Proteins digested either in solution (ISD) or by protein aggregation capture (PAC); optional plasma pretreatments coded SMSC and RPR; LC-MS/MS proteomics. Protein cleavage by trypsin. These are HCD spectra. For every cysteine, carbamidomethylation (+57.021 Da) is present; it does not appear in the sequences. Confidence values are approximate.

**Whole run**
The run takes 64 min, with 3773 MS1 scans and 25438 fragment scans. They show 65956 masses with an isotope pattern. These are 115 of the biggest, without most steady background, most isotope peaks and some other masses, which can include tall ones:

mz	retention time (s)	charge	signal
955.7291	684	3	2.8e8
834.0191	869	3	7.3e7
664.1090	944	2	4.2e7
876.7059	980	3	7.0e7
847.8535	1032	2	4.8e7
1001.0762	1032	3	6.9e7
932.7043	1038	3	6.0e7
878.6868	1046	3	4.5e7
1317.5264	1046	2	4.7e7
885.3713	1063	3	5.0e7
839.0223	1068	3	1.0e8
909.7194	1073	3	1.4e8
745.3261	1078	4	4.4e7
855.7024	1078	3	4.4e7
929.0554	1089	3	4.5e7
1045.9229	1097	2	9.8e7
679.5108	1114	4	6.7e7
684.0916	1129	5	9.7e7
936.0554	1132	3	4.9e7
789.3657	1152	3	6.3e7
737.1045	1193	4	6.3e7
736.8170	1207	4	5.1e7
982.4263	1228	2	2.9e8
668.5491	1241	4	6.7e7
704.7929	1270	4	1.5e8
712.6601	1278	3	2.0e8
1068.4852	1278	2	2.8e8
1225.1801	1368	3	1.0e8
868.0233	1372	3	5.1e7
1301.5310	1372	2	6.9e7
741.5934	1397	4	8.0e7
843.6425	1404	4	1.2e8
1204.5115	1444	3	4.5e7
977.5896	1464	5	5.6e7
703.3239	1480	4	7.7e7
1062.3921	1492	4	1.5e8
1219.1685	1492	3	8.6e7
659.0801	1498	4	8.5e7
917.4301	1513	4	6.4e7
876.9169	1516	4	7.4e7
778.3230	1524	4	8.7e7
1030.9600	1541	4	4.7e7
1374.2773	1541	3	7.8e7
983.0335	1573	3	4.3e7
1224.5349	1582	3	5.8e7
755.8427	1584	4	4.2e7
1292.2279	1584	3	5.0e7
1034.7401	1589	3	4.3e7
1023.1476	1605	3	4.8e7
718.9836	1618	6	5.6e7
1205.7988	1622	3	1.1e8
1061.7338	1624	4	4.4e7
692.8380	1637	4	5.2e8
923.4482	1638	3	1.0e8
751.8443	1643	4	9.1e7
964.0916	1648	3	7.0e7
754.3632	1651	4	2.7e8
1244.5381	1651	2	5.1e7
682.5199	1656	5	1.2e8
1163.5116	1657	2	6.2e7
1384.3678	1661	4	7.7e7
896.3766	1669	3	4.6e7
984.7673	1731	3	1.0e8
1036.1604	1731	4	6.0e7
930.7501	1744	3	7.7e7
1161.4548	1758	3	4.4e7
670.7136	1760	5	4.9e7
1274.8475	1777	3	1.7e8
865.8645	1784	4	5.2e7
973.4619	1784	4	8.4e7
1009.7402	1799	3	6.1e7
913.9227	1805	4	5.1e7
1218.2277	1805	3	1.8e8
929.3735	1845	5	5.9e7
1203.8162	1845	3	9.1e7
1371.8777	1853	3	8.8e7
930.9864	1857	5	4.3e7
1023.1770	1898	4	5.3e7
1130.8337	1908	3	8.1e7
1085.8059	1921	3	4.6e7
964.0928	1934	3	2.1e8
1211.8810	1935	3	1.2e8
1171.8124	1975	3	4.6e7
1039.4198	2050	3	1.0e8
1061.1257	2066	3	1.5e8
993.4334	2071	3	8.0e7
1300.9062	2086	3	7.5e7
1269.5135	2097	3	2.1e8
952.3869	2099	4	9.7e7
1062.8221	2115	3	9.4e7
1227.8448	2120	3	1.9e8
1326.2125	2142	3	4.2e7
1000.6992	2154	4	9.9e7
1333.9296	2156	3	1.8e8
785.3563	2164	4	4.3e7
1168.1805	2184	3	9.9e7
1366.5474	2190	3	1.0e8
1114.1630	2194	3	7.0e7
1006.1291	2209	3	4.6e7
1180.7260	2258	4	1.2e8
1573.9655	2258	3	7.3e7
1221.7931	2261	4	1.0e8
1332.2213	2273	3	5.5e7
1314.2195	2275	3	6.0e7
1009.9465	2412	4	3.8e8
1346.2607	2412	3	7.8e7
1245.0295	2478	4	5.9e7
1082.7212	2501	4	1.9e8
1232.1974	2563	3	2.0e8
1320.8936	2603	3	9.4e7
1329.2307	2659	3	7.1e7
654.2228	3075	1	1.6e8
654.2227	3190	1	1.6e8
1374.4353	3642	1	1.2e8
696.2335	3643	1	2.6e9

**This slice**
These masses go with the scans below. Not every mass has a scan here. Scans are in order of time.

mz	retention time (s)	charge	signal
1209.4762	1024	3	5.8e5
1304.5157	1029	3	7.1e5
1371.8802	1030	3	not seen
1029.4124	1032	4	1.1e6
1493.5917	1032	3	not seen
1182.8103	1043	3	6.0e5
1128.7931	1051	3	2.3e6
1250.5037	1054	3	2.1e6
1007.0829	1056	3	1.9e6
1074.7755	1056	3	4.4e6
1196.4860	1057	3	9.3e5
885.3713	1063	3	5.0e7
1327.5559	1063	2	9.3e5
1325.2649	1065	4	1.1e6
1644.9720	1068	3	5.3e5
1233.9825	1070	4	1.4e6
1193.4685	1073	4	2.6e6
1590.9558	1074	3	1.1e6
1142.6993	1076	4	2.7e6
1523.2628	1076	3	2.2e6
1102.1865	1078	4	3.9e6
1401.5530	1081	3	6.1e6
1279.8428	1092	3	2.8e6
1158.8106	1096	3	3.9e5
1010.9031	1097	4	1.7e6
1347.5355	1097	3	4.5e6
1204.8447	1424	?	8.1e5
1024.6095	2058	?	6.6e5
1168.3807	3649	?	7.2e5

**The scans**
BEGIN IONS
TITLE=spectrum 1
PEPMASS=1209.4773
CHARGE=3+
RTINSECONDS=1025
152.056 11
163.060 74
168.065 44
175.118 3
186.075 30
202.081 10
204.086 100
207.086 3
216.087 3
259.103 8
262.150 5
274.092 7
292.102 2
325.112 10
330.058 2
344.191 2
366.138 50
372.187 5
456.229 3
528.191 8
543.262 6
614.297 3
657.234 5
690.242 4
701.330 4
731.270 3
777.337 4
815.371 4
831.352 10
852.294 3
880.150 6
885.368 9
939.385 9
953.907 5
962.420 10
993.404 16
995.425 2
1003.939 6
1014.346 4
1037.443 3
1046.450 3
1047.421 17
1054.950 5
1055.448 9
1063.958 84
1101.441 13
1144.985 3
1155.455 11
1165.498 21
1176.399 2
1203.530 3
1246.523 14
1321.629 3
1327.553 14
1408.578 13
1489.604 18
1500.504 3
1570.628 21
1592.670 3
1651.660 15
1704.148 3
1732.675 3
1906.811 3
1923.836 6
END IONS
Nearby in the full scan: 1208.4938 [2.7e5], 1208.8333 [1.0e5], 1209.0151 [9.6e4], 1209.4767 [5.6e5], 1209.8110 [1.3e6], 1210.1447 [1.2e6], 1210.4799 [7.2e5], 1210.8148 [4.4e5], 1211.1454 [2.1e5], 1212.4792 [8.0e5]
Peptide matches:
* NSGLYTCQANNSASGHSR with an N-glycan of about 1703 Da, composition not settled, probable
Peak labels:
* 204.09 = HexNAc oxonium
* 1063.96 = Y1(2+)
* 366.14 = HexHexNAc oxonium
* 168.07 = HexNAc-2H2O oxonium
* 186.08 = HexNAc-H2O oxonium
* 1165.50 = Y2(2+)
* 1246.52 = Y3(2+)
* 1327.55 = Y4(2+)
* 1408.58 = Y5(2+)
* 962.42 = Y0(2+)
* 831.35 = Y3(3+)
* 202.08 = b_2
* 939.39 = Y5(3+)
* 885.37 = Y4(3+)
* 259.10 = b_3
* 528.19 = Hex2HexNAc oxonium
* 543.26 = y_5
* 1923.84 = Y0
* 262.15 = y_2
* 372.19 = b_4
* 815.37 = y_8
* 777.34 = Y2(3+)
* 701.33 = y_7
* 175.12 = y_1
* 456.23 = y_4
* 614.30 = y_6
* 344.19 = a_4
* 995.43 = b_9

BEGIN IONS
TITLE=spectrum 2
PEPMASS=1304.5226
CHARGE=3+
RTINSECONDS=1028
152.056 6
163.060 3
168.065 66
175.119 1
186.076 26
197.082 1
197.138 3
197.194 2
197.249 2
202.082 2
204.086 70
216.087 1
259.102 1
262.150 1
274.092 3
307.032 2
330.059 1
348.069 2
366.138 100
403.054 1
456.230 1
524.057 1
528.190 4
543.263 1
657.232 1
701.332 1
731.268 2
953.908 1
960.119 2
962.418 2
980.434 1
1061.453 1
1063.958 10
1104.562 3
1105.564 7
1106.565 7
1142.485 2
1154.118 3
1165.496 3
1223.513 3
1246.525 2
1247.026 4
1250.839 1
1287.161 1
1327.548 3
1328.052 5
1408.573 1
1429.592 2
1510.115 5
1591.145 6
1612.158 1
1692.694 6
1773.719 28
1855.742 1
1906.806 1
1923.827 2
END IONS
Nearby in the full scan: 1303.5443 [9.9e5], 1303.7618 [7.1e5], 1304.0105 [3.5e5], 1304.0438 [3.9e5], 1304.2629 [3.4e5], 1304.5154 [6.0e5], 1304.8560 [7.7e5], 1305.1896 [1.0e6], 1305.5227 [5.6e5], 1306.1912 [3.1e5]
Peptide matches:
* NSGLYTCQAN(HexNAc5Hex6)NSASGHSR, probable
Peak labels:
* 366.14 = HexHexNAc oxonium
* 204.09 = HexNAc oxonium
* 168.07 = HexNAc-2H2O oxonium
* 186.08 = HexNAc-H2O oxonium
* 1063.96 = Y1(2+)
* 1328.05 = Y4(2+) isotope
* 528.19 = Hex2HexNAc oxonium
* 1247.03 = Y3(2+) isotope
* 1223.51 = b_11
* 1165.50 = Y2(2+)
* 1327.55 = Y4(2+)
* 962.42 = Y0(2+)
* 1923.83 = Y0
* 1246.53 = Y3(2+)
* 202.08 = b_2
* 259.10 = b_3
* 543.26 = y_5
* 262.15 = y_2
* 1408.57 = Y5(2+)
* 456.23 = y_4
* 175.12 = y_1
* 701.33 = y_7

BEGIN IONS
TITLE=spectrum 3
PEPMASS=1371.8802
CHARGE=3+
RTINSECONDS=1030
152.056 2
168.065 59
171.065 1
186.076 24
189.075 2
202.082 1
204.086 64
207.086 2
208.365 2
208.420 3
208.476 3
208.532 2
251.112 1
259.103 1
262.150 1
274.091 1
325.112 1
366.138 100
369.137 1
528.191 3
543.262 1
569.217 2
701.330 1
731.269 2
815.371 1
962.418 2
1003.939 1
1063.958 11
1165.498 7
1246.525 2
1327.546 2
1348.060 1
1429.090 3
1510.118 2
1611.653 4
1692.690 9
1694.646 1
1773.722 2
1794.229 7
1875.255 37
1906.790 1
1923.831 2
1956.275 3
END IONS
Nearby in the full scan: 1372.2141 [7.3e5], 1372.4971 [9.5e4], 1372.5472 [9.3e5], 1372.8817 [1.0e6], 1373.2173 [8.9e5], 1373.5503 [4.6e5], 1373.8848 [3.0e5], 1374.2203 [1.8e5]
Peptide matches:
* NSGLYTCQANNSASGHSR plus an N-glycan near 2190 Da; its composition is open, probable
Peak labels:
* 366.14 = HexHexNAc oxonium
* 204.09 = HexNAc oxonium
* 168.07 = HexNAc-2H2O oxonium
* 186.08 = HexNAc-H2O oxonium
* 1063.96 = Y1(2+)
* 1165.50 = Y2(2+)
* 528.19 = Hex2HexNAc oxonium
* 1923.83 = Y0
* 1246.53 = Y3(2+)
* 962.42 = Y0(2+)
* 1327.55 = Y4(2+)
* 274.09 = NeuAc-H2O oxonium
* 202.08 = b_2
* 543.26 = y_5
* 259.10 = b_3
* 701.33 = y_7
* 262.15 = y_2
* 815.37 = y_8

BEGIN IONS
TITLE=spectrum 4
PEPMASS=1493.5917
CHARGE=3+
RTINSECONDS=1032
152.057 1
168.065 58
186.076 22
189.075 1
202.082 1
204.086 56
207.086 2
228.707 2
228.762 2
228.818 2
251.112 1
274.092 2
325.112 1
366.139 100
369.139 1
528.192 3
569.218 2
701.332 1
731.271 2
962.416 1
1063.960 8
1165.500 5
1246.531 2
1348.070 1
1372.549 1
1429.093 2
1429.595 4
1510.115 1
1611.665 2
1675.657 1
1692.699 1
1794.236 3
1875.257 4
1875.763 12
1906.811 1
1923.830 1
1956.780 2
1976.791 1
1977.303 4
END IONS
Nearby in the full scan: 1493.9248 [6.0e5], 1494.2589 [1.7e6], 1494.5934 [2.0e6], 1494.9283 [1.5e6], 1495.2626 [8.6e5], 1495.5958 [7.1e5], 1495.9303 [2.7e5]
Peptide matches: unassigned

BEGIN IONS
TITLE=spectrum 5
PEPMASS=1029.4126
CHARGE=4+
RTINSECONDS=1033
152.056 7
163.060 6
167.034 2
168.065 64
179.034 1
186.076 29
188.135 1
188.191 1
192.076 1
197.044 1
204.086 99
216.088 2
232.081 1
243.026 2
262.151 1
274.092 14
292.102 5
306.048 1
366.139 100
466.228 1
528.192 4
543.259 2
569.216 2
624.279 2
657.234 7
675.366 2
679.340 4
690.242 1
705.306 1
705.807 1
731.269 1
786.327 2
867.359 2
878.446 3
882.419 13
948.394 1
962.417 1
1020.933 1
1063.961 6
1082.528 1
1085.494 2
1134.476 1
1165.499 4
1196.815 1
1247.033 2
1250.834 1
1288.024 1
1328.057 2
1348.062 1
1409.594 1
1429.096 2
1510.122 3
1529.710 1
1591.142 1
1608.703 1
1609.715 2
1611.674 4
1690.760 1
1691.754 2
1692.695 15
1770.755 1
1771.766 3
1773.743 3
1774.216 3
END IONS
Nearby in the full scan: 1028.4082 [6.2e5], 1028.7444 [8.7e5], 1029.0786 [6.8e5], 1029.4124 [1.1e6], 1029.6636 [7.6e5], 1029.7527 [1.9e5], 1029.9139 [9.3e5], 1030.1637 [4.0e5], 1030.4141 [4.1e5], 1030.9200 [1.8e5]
Peptide matches: no reliable match

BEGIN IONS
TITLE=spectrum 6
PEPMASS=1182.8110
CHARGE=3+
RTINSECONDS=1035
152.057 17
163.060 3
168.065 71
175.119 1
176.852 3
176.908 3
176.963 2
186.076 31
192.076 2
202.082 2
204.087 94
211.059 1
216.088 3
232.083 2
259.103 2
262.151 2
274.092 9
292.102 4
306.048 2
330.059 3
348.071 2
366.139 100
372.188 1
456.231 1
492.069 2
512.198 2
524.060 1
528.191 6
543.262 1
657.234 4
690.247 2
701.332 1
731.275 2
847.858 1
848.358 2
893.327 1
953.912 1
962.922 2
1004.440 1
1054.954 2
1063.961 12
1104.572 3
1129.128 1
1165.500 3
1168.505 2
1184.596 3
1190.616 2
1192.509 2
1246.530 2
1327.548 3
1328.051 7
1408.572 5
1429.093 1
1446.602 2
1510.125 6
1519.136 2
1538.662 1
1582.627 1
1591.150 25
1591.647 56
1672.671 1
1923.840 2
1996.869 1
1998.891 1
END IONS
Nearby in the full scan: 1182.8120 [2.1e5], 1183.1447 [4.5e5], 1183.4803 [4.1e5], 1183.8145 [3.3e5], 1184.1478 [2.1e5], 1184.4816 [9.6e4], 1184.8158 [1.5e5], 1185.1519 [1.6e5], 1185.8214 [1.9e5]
Peptide matches:
* NSGLYTCQANNSASGHSR carrying about 1623 Da of N-glycan of unsettled composition, probable
Peak labels:
* 366.14 = HexHexNAc oxonium
* 204.09 = HexNAc oxonium
* 168.07 = HexNAc-2H2O oxonium
* 186.08 = HexNAc-H2O oxonium
* 1063.96 = Y1(2+)
* 1328.05 = Y4(2+) isotope
* 528.19 = Hex2HexNAc oxonium
* 1408.57 = Y5(2+)
* 1327.55 = Y4(2+)
* 1165.50 = Y2(2+)
* 1923.84 = Y0
* 202.08 = b_2
* 1246.53 = Y3(2+)
* 262.15 = y_2
* 259.10 = b_3
* 543.26 = y_5
* 456.23 = y_4
* 175.12 = y_1
* 372.19 = b_4
* 701.33 = y_7

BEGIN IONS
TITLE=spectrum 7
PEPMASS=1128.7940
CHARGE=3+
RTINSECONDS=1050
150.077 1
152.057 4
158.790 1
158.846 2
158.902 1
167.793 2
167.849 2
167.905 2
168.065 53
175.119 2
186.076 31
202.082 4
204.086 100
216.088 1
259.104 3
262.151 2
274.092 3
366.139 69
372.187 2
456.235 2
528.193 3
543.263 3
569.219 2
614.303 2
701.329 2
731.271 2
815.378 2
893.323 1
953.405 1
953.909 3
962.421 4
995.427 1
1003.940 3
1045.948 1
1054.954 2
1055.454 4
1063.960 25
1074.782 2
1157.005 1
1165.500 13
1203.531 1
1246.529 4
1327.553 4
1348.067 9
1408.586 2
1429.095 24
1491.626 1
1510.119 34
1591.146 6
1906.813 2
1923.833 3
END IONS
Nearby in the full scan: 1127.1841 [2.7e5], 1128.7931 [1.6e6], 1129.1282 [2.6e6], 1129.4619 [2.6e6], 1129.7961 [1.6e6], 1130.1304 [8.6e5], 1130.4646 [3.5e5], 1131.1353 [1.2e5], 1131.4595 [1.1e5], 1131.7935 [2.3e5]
Peptide matches:
* NSGLYTCQAN(HexNAc4Hex4)NSASGHSR, probable
Peak labels:
* 204.09 = HexNAc oxonium
* 366.14 = HexHexNAc oxonium
* 168.07 = HexNAc-2H2O oxonium
* 186.08 = HexNAc-H2O oxonium
* 1063.96 = Y1(2+)
* 1165.50 = Y2(2+)
* 1327.55 = Y4(2+)
* 202.08 = b_2
* 1246.53 = Y3(2+)
* 962.42 = Y0(2+)
* 259.10 = b_3
* 1923.83 = Y0
* 528.19 = Hex2HexNAc oxonium
* 543.26 = y_5
* 701.33 = y_7
* 262.15 = y_2
* 1408.59 = Y5(2+)
* 815.38 = y_8
* 372.19 = b_4
* 456.24 = y_4
* 614.30 = y_6
* 175.12 = y_1
* 995.43 = b_9

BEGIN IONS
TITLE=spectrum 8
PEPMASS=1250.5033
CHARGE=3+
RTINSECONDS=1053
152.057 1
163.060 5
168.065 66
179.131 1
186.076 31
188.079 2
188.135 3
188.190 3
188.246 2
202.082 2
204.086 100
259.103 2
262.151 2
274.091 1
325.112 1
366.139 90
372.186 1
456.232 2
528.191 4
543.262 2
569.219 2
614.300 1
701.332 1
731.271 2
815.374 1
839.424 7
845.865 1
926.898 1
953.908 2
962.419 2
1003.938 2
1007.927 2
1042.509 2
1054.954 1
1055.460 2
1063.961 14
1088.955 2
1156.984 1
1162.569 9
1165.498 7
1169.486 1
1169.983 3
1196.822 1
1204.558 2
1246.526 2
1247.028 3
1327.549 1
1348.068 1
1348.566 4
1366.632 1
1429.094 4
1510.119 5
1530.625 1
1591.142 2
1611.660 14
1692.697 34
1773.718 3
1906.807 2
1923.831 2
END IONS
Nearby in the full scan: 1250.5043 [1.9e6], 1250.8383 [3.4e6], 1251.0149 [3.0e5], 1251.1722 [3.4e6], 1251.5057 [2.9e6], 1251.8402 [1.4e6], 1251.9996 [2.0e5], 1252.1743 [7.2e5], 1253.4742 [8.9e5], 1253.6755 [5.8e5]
Peptide matches:
* NSGLYTCQAN(HexNAc5Hex5)NSASGHSR, probable
Peak labels:
* 204.09 = HexNAc oxonium
* 366.14 = HexHexNAc oxonium
* 168.07 = HexNAc-2H2O oxonium
* 186.08 = HexNAc-H2O oxonium
* 1063.96 = Y1(2+)
* 1165.50 = Y2(2+)
* 528.19 = Hex2HexNAc oxonium
* 1247.03 = Y3(2+) isotope
* 1923.83 = Y0
* 962.42 = Y0(2+)
* 202.08 = b_2
* 259.10 = b_3
* 543.26 = y_5
* 456.23 = y_4
* 262.15 = y_2
* 1246.53 = Y3(2+)
* 815.37 = y_8
* 701.33 = y_7
* 1327.55 = Y4(2+)
* 372.19 = b_4
* 614.30 = y_6

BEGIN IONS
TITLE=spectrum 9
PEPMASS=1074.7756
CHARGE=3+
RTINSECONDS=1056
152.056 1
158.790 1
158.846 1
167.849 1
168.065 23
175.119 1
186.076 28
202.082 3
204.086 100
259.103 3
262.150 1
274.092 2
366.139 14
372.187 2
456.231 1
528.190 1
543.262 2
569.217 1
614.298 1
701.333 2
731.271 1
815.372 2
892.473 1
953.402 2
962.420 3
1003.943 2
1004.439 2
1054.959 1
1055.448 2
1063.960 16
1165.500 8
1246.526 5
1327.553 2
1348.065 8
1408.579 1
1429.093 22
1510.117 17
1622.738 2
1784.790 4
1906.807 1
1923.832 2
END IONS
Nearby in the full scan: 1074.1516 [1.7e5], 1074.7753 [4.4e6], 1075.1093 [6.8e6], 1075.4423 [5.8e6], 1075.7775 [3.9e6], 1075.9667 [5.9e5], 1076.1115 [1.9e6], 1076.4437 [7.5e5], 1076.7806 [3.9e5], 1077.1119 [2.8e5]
Peptide matches:
* NSGLYTCQAN(HexNAc4Hex3)NSASGHSR, probable
Peak labels:
* 204.09 = HexNAc oxonium
* 186.08 = HexNAc-H2O oxonium
* 168.07 = HexNAc-2H2O oxonium
* 1063.96 = Y1(2+)
* 366.14 = HexHexNAc oxonium
* 1165.50 = Y2(2+)
* 1246.53 = Y3(2+)
* 962.42 = Y0(2+)
* 259.10 = b_3
* 202.08 = b_2
* 1327.55 = Y4(2+)
* 1923.83 = Y0
* 543.26 = y_5
* 372.19 = b_4
* 701.33 = y_7
* 815.37 = y_8
* 528.19 = Hex2HexNAc oxonium
* 614.30 = y_6
* 175.12 = y_1
* 262.15 = y_2
* 456.23 = y_4
* 1408.58 = Y5(2+)

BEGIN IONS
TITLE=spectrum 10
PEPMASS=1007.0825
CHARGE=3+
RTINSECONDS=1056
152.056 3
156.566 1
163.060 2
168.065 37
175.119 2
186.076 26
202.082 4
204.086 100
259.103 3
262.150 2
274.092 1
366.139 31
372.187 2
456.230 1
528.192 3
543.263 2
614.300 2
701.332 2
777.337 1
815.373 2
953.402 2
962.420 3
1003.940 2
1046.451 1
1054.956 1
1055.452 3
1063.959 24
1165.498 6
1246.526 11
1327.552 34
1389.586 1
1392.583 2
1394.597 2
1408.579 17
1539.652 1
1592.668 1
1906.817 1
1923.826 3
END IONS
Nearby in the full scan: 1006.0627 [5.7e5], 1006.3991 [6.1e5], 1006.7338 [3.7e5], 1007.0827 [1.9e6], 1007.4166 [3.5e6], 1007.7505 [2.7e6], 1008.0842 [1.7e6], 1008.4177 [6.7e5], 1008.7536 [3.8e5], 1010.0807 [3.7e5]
Peptide matches:
* NSGLYTCQAN(HexNAc3Hex3)NSASGHSR, probable
Peak labels:
* 204.09 = HexNAc oxonium
* 168.07 = HexNAc-2H2O oxonium
* 1327.55 = Y4(2+)
* 366.14 = HexHexNAc oxonium
* 186.08 = HexNAc-H2O oxonium
* 1063.96 = Y1(2+)
* 1408.58 = Y5(2+)
* 1246.53 = Y3(2+)
* 1165.50 = Y2(2+)
* 202.08 = b_2
* 259.10 = b_3
* 962.42 = Y0(2+)
* 528.19 = Hex2HexNAc oxonium
* 1923.83 = Y0
* 262.15 = y_2
* 543.26 = y_5
* 372.19 = b_4
* 815.37 = y_8
* 175.12 = y_1
* 701.33 = y_7
* 614.30 = y_6
* 456.23 = y_4
* 777.34 = Y2(3+)
* 1389.59 = y_13

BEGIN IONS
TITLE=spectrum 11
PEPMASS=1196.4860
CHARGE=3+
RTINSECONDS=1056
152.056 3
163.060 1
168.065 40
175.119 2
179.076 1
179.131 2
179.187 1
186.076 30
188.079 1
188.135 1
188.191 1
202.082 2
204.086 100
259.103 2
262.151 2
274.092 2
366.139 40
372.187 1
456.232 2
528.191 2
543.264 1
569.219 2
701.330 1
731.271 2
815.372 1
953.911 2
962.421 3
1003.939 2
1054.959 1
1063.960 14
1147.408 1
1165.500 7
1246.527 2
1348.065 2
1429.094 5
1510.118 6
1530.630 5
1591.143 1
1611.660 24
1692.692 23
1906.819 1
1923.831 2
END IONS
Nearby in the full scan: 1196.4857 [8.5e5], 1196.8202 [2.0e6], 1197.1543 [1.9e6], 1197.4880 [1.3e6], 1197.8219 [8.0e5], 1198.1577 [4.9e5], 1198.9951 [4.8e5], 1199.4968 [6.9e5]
Peptide matches:
* NSGLYTCQAN(HexNAc5Hex4)NSASGHSR, probable
Peak labels:
* 204.09 = HexNAc oxonium
* 168.07 = HexNAc-2H2O oxonium
* 366.14 = HexHexNAc oxonium
* 186.08 = HexNAc-H2O oxonium
* 1063.96 = Y1(2+)
* 1165.50 = Y2(2+)
* 962.42 = Y0(2+)
* 1923.83 = Y0
* 528.19 = Hex2HexNAc oxonium
* 202.08 = b_2
* 259.10 = b_3
* 1246.53 = Y3(2+)
* 262.15 = y_2
* 175.12 = y_1
* 456.23 = y_4
* 543.26 = y_5
* 701.33 = y_7
* 815.37 = y_8
* 372.19 = b_4

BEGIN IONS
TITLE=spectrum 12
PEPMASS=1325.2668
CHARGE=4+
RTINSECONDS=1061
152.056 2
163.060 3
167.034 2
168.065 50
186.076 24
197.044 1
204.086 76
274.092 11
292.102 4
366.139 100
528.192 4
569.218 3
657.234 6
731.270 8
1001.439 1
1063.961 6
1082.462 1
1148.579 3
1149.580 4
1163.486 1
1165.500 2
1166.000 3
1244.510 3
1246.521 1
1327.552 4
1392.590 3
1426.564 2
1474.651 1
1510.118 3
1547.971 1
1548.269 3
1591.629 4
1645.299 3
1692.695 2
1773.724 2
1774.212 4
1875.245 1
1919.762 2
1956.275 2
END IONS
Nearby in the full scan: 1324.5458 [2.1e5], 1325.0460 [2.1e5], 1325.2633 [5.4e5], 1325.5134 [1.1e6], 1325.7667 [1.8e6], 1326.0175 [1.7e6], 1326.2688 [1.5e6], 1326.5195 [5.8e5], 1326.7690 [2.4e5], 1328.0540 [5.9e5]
Peptide matches: no peptide assigned

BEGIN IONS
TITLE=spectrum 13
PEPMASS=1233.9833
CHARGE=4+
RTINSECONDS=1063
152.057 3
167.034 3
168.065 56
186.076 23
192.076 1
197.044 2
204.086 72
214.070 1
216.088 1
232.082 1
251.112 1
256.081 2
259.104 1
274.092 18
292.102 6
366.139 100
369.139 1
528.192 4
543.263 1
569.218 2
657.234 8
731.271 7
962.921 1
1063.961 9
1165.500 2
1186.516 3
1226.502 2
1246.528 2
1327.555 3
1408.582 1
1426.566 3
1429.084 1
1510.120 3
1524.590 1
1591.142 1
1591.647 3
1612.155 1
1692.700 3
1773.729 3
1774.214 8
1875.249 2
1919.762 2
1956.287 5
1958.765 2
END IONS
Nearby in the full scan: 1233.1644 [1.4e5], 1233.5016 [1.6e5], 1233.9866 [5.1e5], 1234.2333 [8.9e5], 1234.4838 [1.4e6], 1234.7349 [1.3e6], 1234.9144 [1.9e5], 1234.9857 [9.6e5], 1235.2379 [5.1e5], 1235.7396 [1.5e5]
Peptide matches: unknown

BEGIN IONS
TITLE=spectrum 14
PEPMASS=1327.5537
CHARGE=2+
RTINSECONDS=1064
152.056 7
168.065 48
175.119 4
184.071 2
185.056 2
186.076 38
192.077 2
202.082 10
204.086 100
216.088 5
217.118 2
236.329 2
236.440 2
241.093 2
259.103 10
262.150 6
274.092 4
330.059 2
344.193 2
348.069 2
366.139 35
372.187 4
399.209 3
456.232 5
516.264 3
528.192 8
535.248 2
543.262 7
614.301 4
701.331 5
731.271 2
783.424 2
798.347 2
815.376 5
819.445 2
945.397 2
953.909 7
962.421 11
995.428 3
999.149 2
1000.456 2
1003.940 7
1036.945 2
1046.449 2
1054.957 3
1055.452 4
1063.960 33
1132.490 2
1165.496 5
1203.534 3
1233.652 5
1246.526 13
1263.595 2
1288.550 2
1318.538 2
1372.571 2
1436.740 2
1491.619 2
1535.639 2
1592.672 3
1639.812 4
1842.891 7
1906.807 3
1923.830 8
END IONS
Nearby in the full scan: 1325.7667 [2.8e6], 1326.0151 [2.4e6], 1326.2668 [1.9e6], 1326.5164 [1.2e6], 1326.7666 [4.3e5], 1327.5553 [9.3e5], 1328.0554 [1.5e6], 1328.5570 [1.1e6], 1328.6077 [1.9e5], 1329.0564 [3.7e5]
Peptide matches:
* NSGLYTCQAN(HexNAc2Hex2)NSASGHSR, probable
Peak labels:
* 204.09 = HexNAc oxonium
* 168.07 = HexNAc-2H2O oxonium
* 186.08 = HexNAc-H2O oxonium
* 366.14 = HexHexNAc oxonium
* 1063.96 = Y1(2+)
* 1246.53 = Y3(2+)
* 962.42 = Y0(2+)
* 202.08 = b_2
* 259.10 = b_3
* 528.19 = Hex2HexNAc oxonium
* 1923.83 = Y0
* 543.26 = y_5
* 262.15 = y_2
* 701.33 = y_7
* 456.23 = y_4
* 815.38 = y_8
* 1165.50 = Y2(2+)
* 614.30 = y_6
* 175.12 = y_1
* 372.19 = b_4
* 399.21 = y_3
* 995.43 = b_9
* 1288.55 = y_12
* 241.09 = b_3-H2O
* 344.19 = a_4
* 1372.57 = y_13-NH3
* 798.35 = y_8-NH3
* 1000.46 = y_10
* 184.07 = b_2-H2O
* 1535.64 = y_14-NH3
* 185.06 = b_2-NH3
* 535.25 = b_5

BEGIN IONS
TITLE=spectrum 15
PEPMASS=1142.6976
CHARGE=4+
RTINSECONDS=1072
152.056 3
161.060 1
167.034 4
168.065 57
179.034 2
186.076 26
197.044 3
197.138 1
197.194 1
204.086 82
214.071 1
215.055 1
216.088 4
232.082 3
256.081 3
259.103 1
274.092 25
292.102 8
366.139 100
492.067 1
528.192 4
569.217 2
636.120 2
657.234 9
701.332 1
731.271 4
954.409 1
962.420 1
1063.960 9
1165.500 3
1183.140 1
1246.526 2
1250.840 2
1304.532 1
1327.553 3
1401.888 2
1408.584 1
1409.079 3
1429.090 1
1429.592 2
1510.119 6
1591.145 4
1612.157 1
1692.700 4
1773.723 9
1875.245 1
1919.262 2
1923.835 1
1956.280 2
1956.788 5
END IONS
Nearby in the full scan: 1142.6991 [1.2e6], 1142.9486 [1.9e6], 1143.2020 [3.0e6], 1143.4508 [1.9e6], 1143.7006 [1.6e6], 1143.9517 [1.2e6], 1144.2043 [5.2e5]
Peptide matches: not identified

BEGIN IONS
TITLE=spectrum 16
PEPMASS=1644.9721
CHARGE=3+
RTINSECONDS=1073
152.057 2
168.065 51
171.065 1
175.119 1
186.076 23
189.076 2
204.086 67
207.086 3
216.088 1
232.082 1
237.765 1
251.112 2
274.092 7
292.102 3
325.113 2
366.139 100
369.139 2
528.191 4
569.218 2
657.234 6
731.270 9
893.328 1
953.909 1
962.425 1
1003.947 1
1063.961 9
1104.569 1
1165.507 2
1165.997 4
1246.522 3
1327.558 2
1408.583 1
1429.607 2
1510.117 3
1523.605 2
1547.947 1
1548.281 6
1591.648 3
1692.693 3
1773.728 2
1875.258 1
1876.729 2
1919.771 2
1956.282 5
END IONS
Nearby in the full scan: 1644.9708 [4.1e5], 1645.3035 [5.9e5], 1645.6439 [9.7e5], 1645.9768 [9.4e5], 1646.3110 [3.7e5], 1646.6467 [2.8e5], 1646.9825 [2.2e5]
Peptide matches: unknown

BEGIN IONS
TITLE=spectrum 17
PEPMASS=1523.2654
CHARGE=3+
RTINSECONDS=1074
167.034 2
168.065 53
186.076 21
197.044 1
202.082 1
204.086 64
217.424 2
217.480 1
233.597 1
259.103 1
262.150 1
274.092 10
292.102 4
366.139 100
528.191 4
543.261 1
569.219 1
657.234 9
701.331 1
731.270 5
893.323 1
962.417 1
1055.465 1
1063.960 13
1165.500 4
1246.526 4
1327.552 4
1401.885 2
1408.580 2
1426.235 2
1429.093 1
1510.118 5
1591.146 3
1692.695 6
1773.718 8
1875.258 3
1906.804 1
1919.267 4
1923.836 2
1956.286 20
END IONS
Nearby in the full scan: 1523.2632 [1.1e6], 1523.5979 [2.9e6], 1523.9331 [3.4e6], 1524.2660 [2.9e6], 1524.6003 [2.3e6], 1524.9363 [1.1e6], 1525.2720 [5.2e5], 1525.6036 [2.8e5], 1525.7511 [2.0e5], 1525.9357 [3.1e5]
Peptide matches:
* NSGLYTCQAN(HexNAc6Hex7NeuAc1)NSASGHSR, probable
Peak labels:
* 366.14 = HexHexNAc oxonium
* 204.09 = HexNAc oxonium
* 168.07 = HexNAc-2H2O oxonium
* 186.08 = HexNAc-H2O oxonium
* 1063.96 = Y1(2+)
* 274.09 = NeuAc-H2O oxonium
* 657.23 = HexHexNAcNeuAc oxonium
* 292.10 = NeuAc oxonium
* 1165.50 = Y2(2+)
* 1327.55 = Y4(2+)
* 528.19 = Hex2HexNAc oxonium
* 1246.53 = Y3(2+)
* 1923.84 = Y0
* 1408.58 = Y5(2+)
* 962.42 = Y0(2+)
* 259.10 = b_3
* 202.08 = b_2
* 543.26 = y_5
* 701.33 = y_7
* 262.15 = y_2

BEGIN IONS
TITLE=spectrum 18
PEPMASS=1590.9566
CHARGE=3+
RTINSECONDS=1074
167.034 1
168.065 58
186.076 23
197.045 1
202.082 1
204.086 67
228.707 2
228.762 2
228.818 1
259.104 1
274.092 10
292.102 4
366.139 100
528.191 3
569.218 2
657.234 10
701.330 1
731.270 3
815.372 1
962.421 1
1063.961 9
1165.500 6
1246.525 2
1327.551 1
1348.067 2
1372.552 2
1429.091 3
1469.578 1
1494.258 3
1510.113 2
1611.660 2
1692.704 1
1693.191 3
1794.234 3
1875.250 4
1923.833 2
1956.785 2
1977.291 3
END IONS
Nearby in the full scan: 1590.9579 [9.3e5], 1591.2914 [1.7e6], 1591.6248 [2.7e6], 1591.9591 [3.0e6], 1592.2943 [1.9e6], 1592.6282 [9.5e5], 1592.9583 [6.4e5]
Peptide matches:
* NSGLYTCQAN(HexNAc7Hex7NeuAc1)NSASGHSR, probable
Peak labels:
* 366.14 = HexHexNAc oxonium
* 204.09 = HexNAc oxonium
* 168.07 = HexNAc-2H2O oxonium
* 186.08 = HexNAc-H2O oxonium
* 657.23 = HexHexNAcNeuAc oxonium
* 274.09 = NeuAc-H2O oxonium
* 1063.96 = Y1(2+)
* 1165.50 = Y2(2+)
* 292.10 = NeuAc oxonium
* 528.19 = Hex2HexNAc oxonium
* 1246.53 = Y3(2+)
* 1923.83 = Y0
* 1372.55 = y_13-NH3
* 962.42 = Y0(2+)
* 202.08 = b_2
* 1327.55 = Y4(2+)
* 259.10 = b_3
* 815.37 = y_8
* 701.33 = y_7

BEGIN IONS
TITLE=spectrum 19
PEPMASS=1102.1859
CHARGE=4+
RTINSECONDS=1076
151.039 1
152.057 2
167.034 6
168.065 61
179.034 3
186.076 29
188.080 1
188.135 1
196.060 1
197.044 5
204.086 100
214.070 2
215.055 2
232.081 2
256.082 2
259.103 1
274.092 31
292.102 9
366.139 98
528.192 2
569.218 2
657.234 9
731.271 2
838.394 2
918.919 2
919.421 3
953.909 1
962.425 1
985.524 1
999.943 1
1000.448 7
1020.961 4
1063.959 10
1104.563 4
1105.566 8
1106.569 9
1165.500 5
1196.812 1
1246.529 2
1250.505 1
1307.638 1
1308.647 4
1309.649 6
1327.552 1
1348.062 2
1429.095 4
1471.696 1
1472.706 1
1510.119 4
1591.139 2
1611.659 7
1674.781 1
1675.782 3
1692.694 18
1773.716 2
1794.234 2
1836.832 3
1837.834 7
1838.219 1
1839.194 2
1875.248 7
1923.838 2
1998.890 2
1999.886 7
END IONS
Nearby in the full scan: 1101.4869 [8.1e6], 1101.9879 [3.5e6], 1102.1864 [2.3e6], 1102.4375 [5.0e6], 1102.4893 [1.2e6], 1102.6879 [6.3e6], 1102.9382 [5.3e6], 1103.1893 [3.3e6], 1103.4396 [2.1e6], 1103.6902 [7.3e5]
Peptide matches: not identified

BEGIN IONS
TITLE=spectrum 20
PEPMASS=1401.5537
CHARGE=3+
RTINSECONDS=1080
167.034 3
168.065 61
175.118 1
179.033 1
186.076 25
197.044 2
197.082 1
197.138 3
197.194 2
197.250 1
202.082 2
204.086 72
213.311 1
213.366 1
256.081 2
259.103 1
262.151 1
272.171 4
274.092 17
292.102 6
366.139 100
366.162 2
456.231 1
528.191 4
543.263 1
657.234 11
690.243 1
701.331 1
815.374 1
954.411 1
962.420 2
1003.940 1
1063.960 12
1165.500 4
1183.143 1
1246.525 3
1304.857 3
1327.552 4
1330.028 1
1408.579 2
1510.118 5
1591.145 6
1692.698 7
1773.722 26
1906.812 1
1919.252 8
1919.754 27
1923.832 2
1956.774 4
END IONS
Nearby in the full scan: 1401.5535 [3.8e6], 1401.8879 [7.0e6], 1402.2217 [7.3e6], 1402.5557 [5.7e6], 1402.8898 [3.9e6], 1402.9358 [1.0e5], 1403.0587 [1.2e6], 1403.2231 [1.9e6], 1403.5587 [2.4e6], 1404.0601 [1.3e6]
Peptide matches:
* NSGLYTCQAN(HexNAc5Hex6NeuAc1)NSASGHSR, probable
Peak labels:
* 366.14 = HexHexNAc oxonium
* 204.09 = HexNAc oxonium
* 168.07 = HexNAc-2H2O oxonium
* 186.08 = HexNAc-H2O oxonium
* 274.09 = NeuAc-H2O oxonium
* 1063.96 = Y1(2+)
* 657.23 = HexHexNAcNeuAc oxonium
* 292.10 = NeuAc oxonium
* 1327.55 = Y4(2+)
* 528.19 = Hex2HexNAc oxonium
* 1165.50 = Y2(2+)
* 1246.53 = Y3(2+)
* 1923.83 = Y0
* 1408.58 = Y5(2+)
* 202.08 = b_2
* 962.42 = Y0(2+)
* 259.10 = b_3
* 543.26 = y_5
* 701.33 = y_7
* 175.12 = y_1
* 262.15 = y_2
* 815.37 = y_8
* 456.23 = y_4

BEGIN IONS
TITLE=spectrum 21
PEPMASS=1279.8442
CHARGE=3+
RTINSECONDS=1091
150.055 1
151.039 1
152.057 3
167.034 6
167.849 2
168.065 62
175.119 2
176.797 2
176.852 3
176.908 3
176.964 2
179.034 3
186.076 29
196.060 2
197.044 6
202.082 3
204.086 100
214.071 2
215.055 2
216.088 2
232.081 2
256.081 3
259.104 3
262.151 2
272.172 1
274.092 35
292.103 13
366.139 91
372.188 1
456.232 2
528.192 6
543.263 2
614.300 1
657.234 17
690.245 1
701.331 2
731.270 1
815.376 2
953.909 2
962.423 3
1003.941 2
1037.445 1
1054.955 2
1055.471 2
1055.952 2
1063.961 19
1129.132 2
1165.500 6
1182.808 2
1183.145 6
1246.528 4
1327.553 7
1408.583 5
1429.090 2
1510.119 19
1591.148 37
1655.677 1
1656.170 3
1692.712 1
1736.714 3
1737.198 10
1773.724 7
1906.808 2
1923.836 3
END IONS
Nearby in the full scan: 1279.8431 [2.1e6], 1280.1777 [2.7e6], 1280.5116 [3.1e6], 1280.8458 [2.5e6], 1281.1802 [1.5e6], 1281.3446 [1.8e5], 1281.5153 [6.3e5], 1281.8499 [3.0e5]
Peptide matches:
* NSGLYTCQAN(HexNAc4Hex5NeuAc1)NSASGHSR, probable
Peak labels:
* 204.09 = HexNAc oxonium
* 366.14 = HexHexNAc oxonium
* 168.07 = HexNAc-2H2O oxonium
* 274.09 = NeuAc-H2O oxonium
* 186.08 = HexNAc-H2O oxonium
* 1063.96 = Y1(2+)
* 657.23 = HexHexNAcNeuAc oxonium
* 292.10 = NeuAc oxonium
* 1327.55 = Y4(2+)
* 528.19 = Hex2HexNAc oxonium
* 1165.50 = Y2(2+)
* 1408.58 = Y5(2+)
* 1246.53 = Y3(2+)
* 962.42 = Y0(2+)
* 202.08 = b_2
* 259.10 = b_3
* 1923.84 = Y0
* 701.33 = y_7
* 543.26 = y_5
* 262.15 = y_2
* 815.38 = y_8
* 456.23 = y_4
* 175.12 = y_1
* 614.30 = y_6
* 372.19 = b_4

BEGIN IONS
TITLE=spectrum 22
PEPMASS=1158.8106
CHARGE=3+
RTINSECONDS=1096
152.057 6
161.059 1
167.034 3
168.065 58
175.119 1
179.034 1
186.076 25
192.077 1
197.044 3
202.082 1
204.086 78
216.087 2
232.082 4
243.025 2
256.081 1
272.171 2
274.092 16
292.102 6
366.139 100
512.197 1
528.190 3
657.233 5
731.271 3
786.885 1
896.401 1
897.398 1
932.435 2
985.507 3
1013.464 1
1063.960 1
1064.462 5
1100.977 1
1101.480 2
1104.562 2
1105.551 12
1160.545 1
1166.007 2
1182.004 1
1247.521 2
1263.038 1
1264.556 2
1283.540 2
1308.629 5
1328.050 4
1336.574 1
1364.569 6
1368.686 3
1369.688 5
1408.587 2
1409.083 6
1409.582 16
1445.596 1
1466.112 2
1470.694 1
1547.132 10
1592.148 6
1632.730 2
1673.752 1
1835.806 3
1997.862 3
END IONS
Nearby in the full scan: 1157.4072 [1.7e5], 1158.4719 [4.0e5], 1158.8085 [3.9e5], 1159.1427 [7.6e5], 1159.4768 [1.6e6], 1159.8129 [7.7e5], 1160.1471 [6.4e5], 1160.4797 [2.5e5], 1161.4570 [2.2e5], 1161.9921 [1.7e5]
Peptide matches: none found

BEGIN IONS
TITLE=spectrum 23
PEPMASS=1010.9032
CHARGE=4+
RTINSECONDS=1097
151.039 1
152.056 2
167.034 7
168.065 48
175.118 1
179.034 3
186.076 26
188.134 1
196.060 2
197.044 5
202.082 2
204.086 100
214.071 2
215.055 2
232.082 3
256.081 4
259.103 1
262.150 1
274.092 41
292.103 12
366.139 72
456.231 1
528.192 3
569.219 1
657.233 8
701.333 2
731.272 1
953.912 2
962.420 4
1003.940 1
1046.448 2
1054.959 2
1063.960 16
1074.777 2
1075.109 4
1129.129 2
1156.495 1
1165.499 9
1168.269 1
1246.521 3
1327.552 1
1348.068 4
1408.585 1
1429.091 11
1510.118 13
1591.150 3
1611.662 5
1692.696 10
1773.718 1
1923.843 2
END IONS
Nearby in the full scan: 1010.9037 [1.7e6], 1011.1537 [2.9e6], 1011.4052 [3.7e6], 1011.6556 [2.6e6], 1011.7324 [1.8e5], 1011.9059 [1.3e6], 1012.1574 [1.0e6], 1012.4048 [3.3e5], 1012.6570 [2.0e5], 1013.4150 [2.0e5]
Peptide matches:
* NSGLYTCQAN(HexNAc5Hex5NeuAc1)NSASGHSR, probable
Peak labels:
* 204.09 = HexNAc oxonium
* 366.14 = HexHexNAc oxonium
* 168.07 = HexNAc-2H2O oxonium
* 274.09 = NeuAc-H2O oxonium
* 186.08 = HexNAc-H2O oxonium
* 1063.96 = Y1(2+)
* 292.10 = NeuAc oxonium
* 1165.50 = Y2(2+)
* 657.23 = HexHexNAcNeuAc oxonium
* 962.42 = Y0(2+)
* 528.19 = Hex2HexNAc oxonium
* 1246.52 = Y3(2+)
* 202.08 = b_2
* 701.33 = y_7
* 1923.84 = Y0
* 1408.59 = Y5(2+)
* 262.15 = y_2
* 259.10 = b_3
* 1327.55 = Y4(2+)
* 456.23 = y_4
* 175.12 = y_1

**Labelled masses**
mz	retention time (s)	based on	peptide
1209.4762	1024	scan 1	NSGLYTCQANNSASGHSR with an N-glycan of about 1703 Da, composition not settled
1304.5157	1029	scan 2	NSGLYTCQAN(HexNAc5Hex6)NSASGHSR
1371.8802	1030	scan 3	NSGLYTCQANNSASGHSR carrying about 2190 Da of N-glycan of unsettled composition
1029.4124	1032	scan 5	unlabelled
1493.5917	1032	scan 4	unlabelled
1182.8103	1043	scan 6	NSGLYTCQANNSASGHSR, glycosylated (about 1623 Da of glycan, composition uncertain)
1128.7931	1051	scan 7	NSGLYTCQAN(HexNAc4Hex4)NSASGHSR
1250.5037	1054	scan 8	NSGLYTCQAN(HexNAc5Hex5)NSASGHSR
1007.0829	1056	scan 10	NSGLYTCQAN(HexNAc3Hex3)NSASGHSR
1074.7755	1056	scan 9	NSGLYTCQAN(HexNAc4Hex3)NSASGHSR
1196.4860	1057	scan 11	NSGLYTCQAN(HexNAc5Hex4)NSASGHSR
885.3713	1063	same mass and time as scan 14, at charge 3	NSGLYTCQAN(HexNAc2Hex2)NSASGHSR
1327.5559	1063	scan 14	NSGLYTCQAN(HexNAc2Hex2)NSASGHSR
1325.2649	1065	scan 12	unlabelled
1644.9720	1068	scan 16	unlabelled
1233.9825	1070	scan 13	unlabelled
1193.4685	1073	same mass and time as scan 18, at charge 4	NSGLYTCQAN(HexNAc7Hex7NeuAc1)NSASGHSR
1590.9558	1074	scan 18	NSGLYTCQAN(HexNAc7Hex7NeuAc1)NSASGHSR
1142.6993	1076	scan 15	unlabelled
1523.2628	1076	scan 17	NSGLYTCQAN(HexNAc6Hex7NeuAc1)NSASGHSR
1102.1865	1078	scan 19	unlabelled
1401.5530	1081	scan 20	NSGLYTCQAN(HexNAc5Hex6NeuAc1)NSASGHSR
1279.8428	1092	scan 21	NSGLYTCQAN(HexNAc4Hex5NeuAc1)NSASGHSR
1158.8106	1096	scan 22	unlabelled
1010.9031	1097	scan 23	NSGLYTCQAN(HexNAc5Hex5NeuAc1)NSASGHSR
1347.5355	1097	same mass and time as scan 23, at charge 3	NSGLYTCQAN(HexNAc5Hex5NeuAc1)NSASGHSR
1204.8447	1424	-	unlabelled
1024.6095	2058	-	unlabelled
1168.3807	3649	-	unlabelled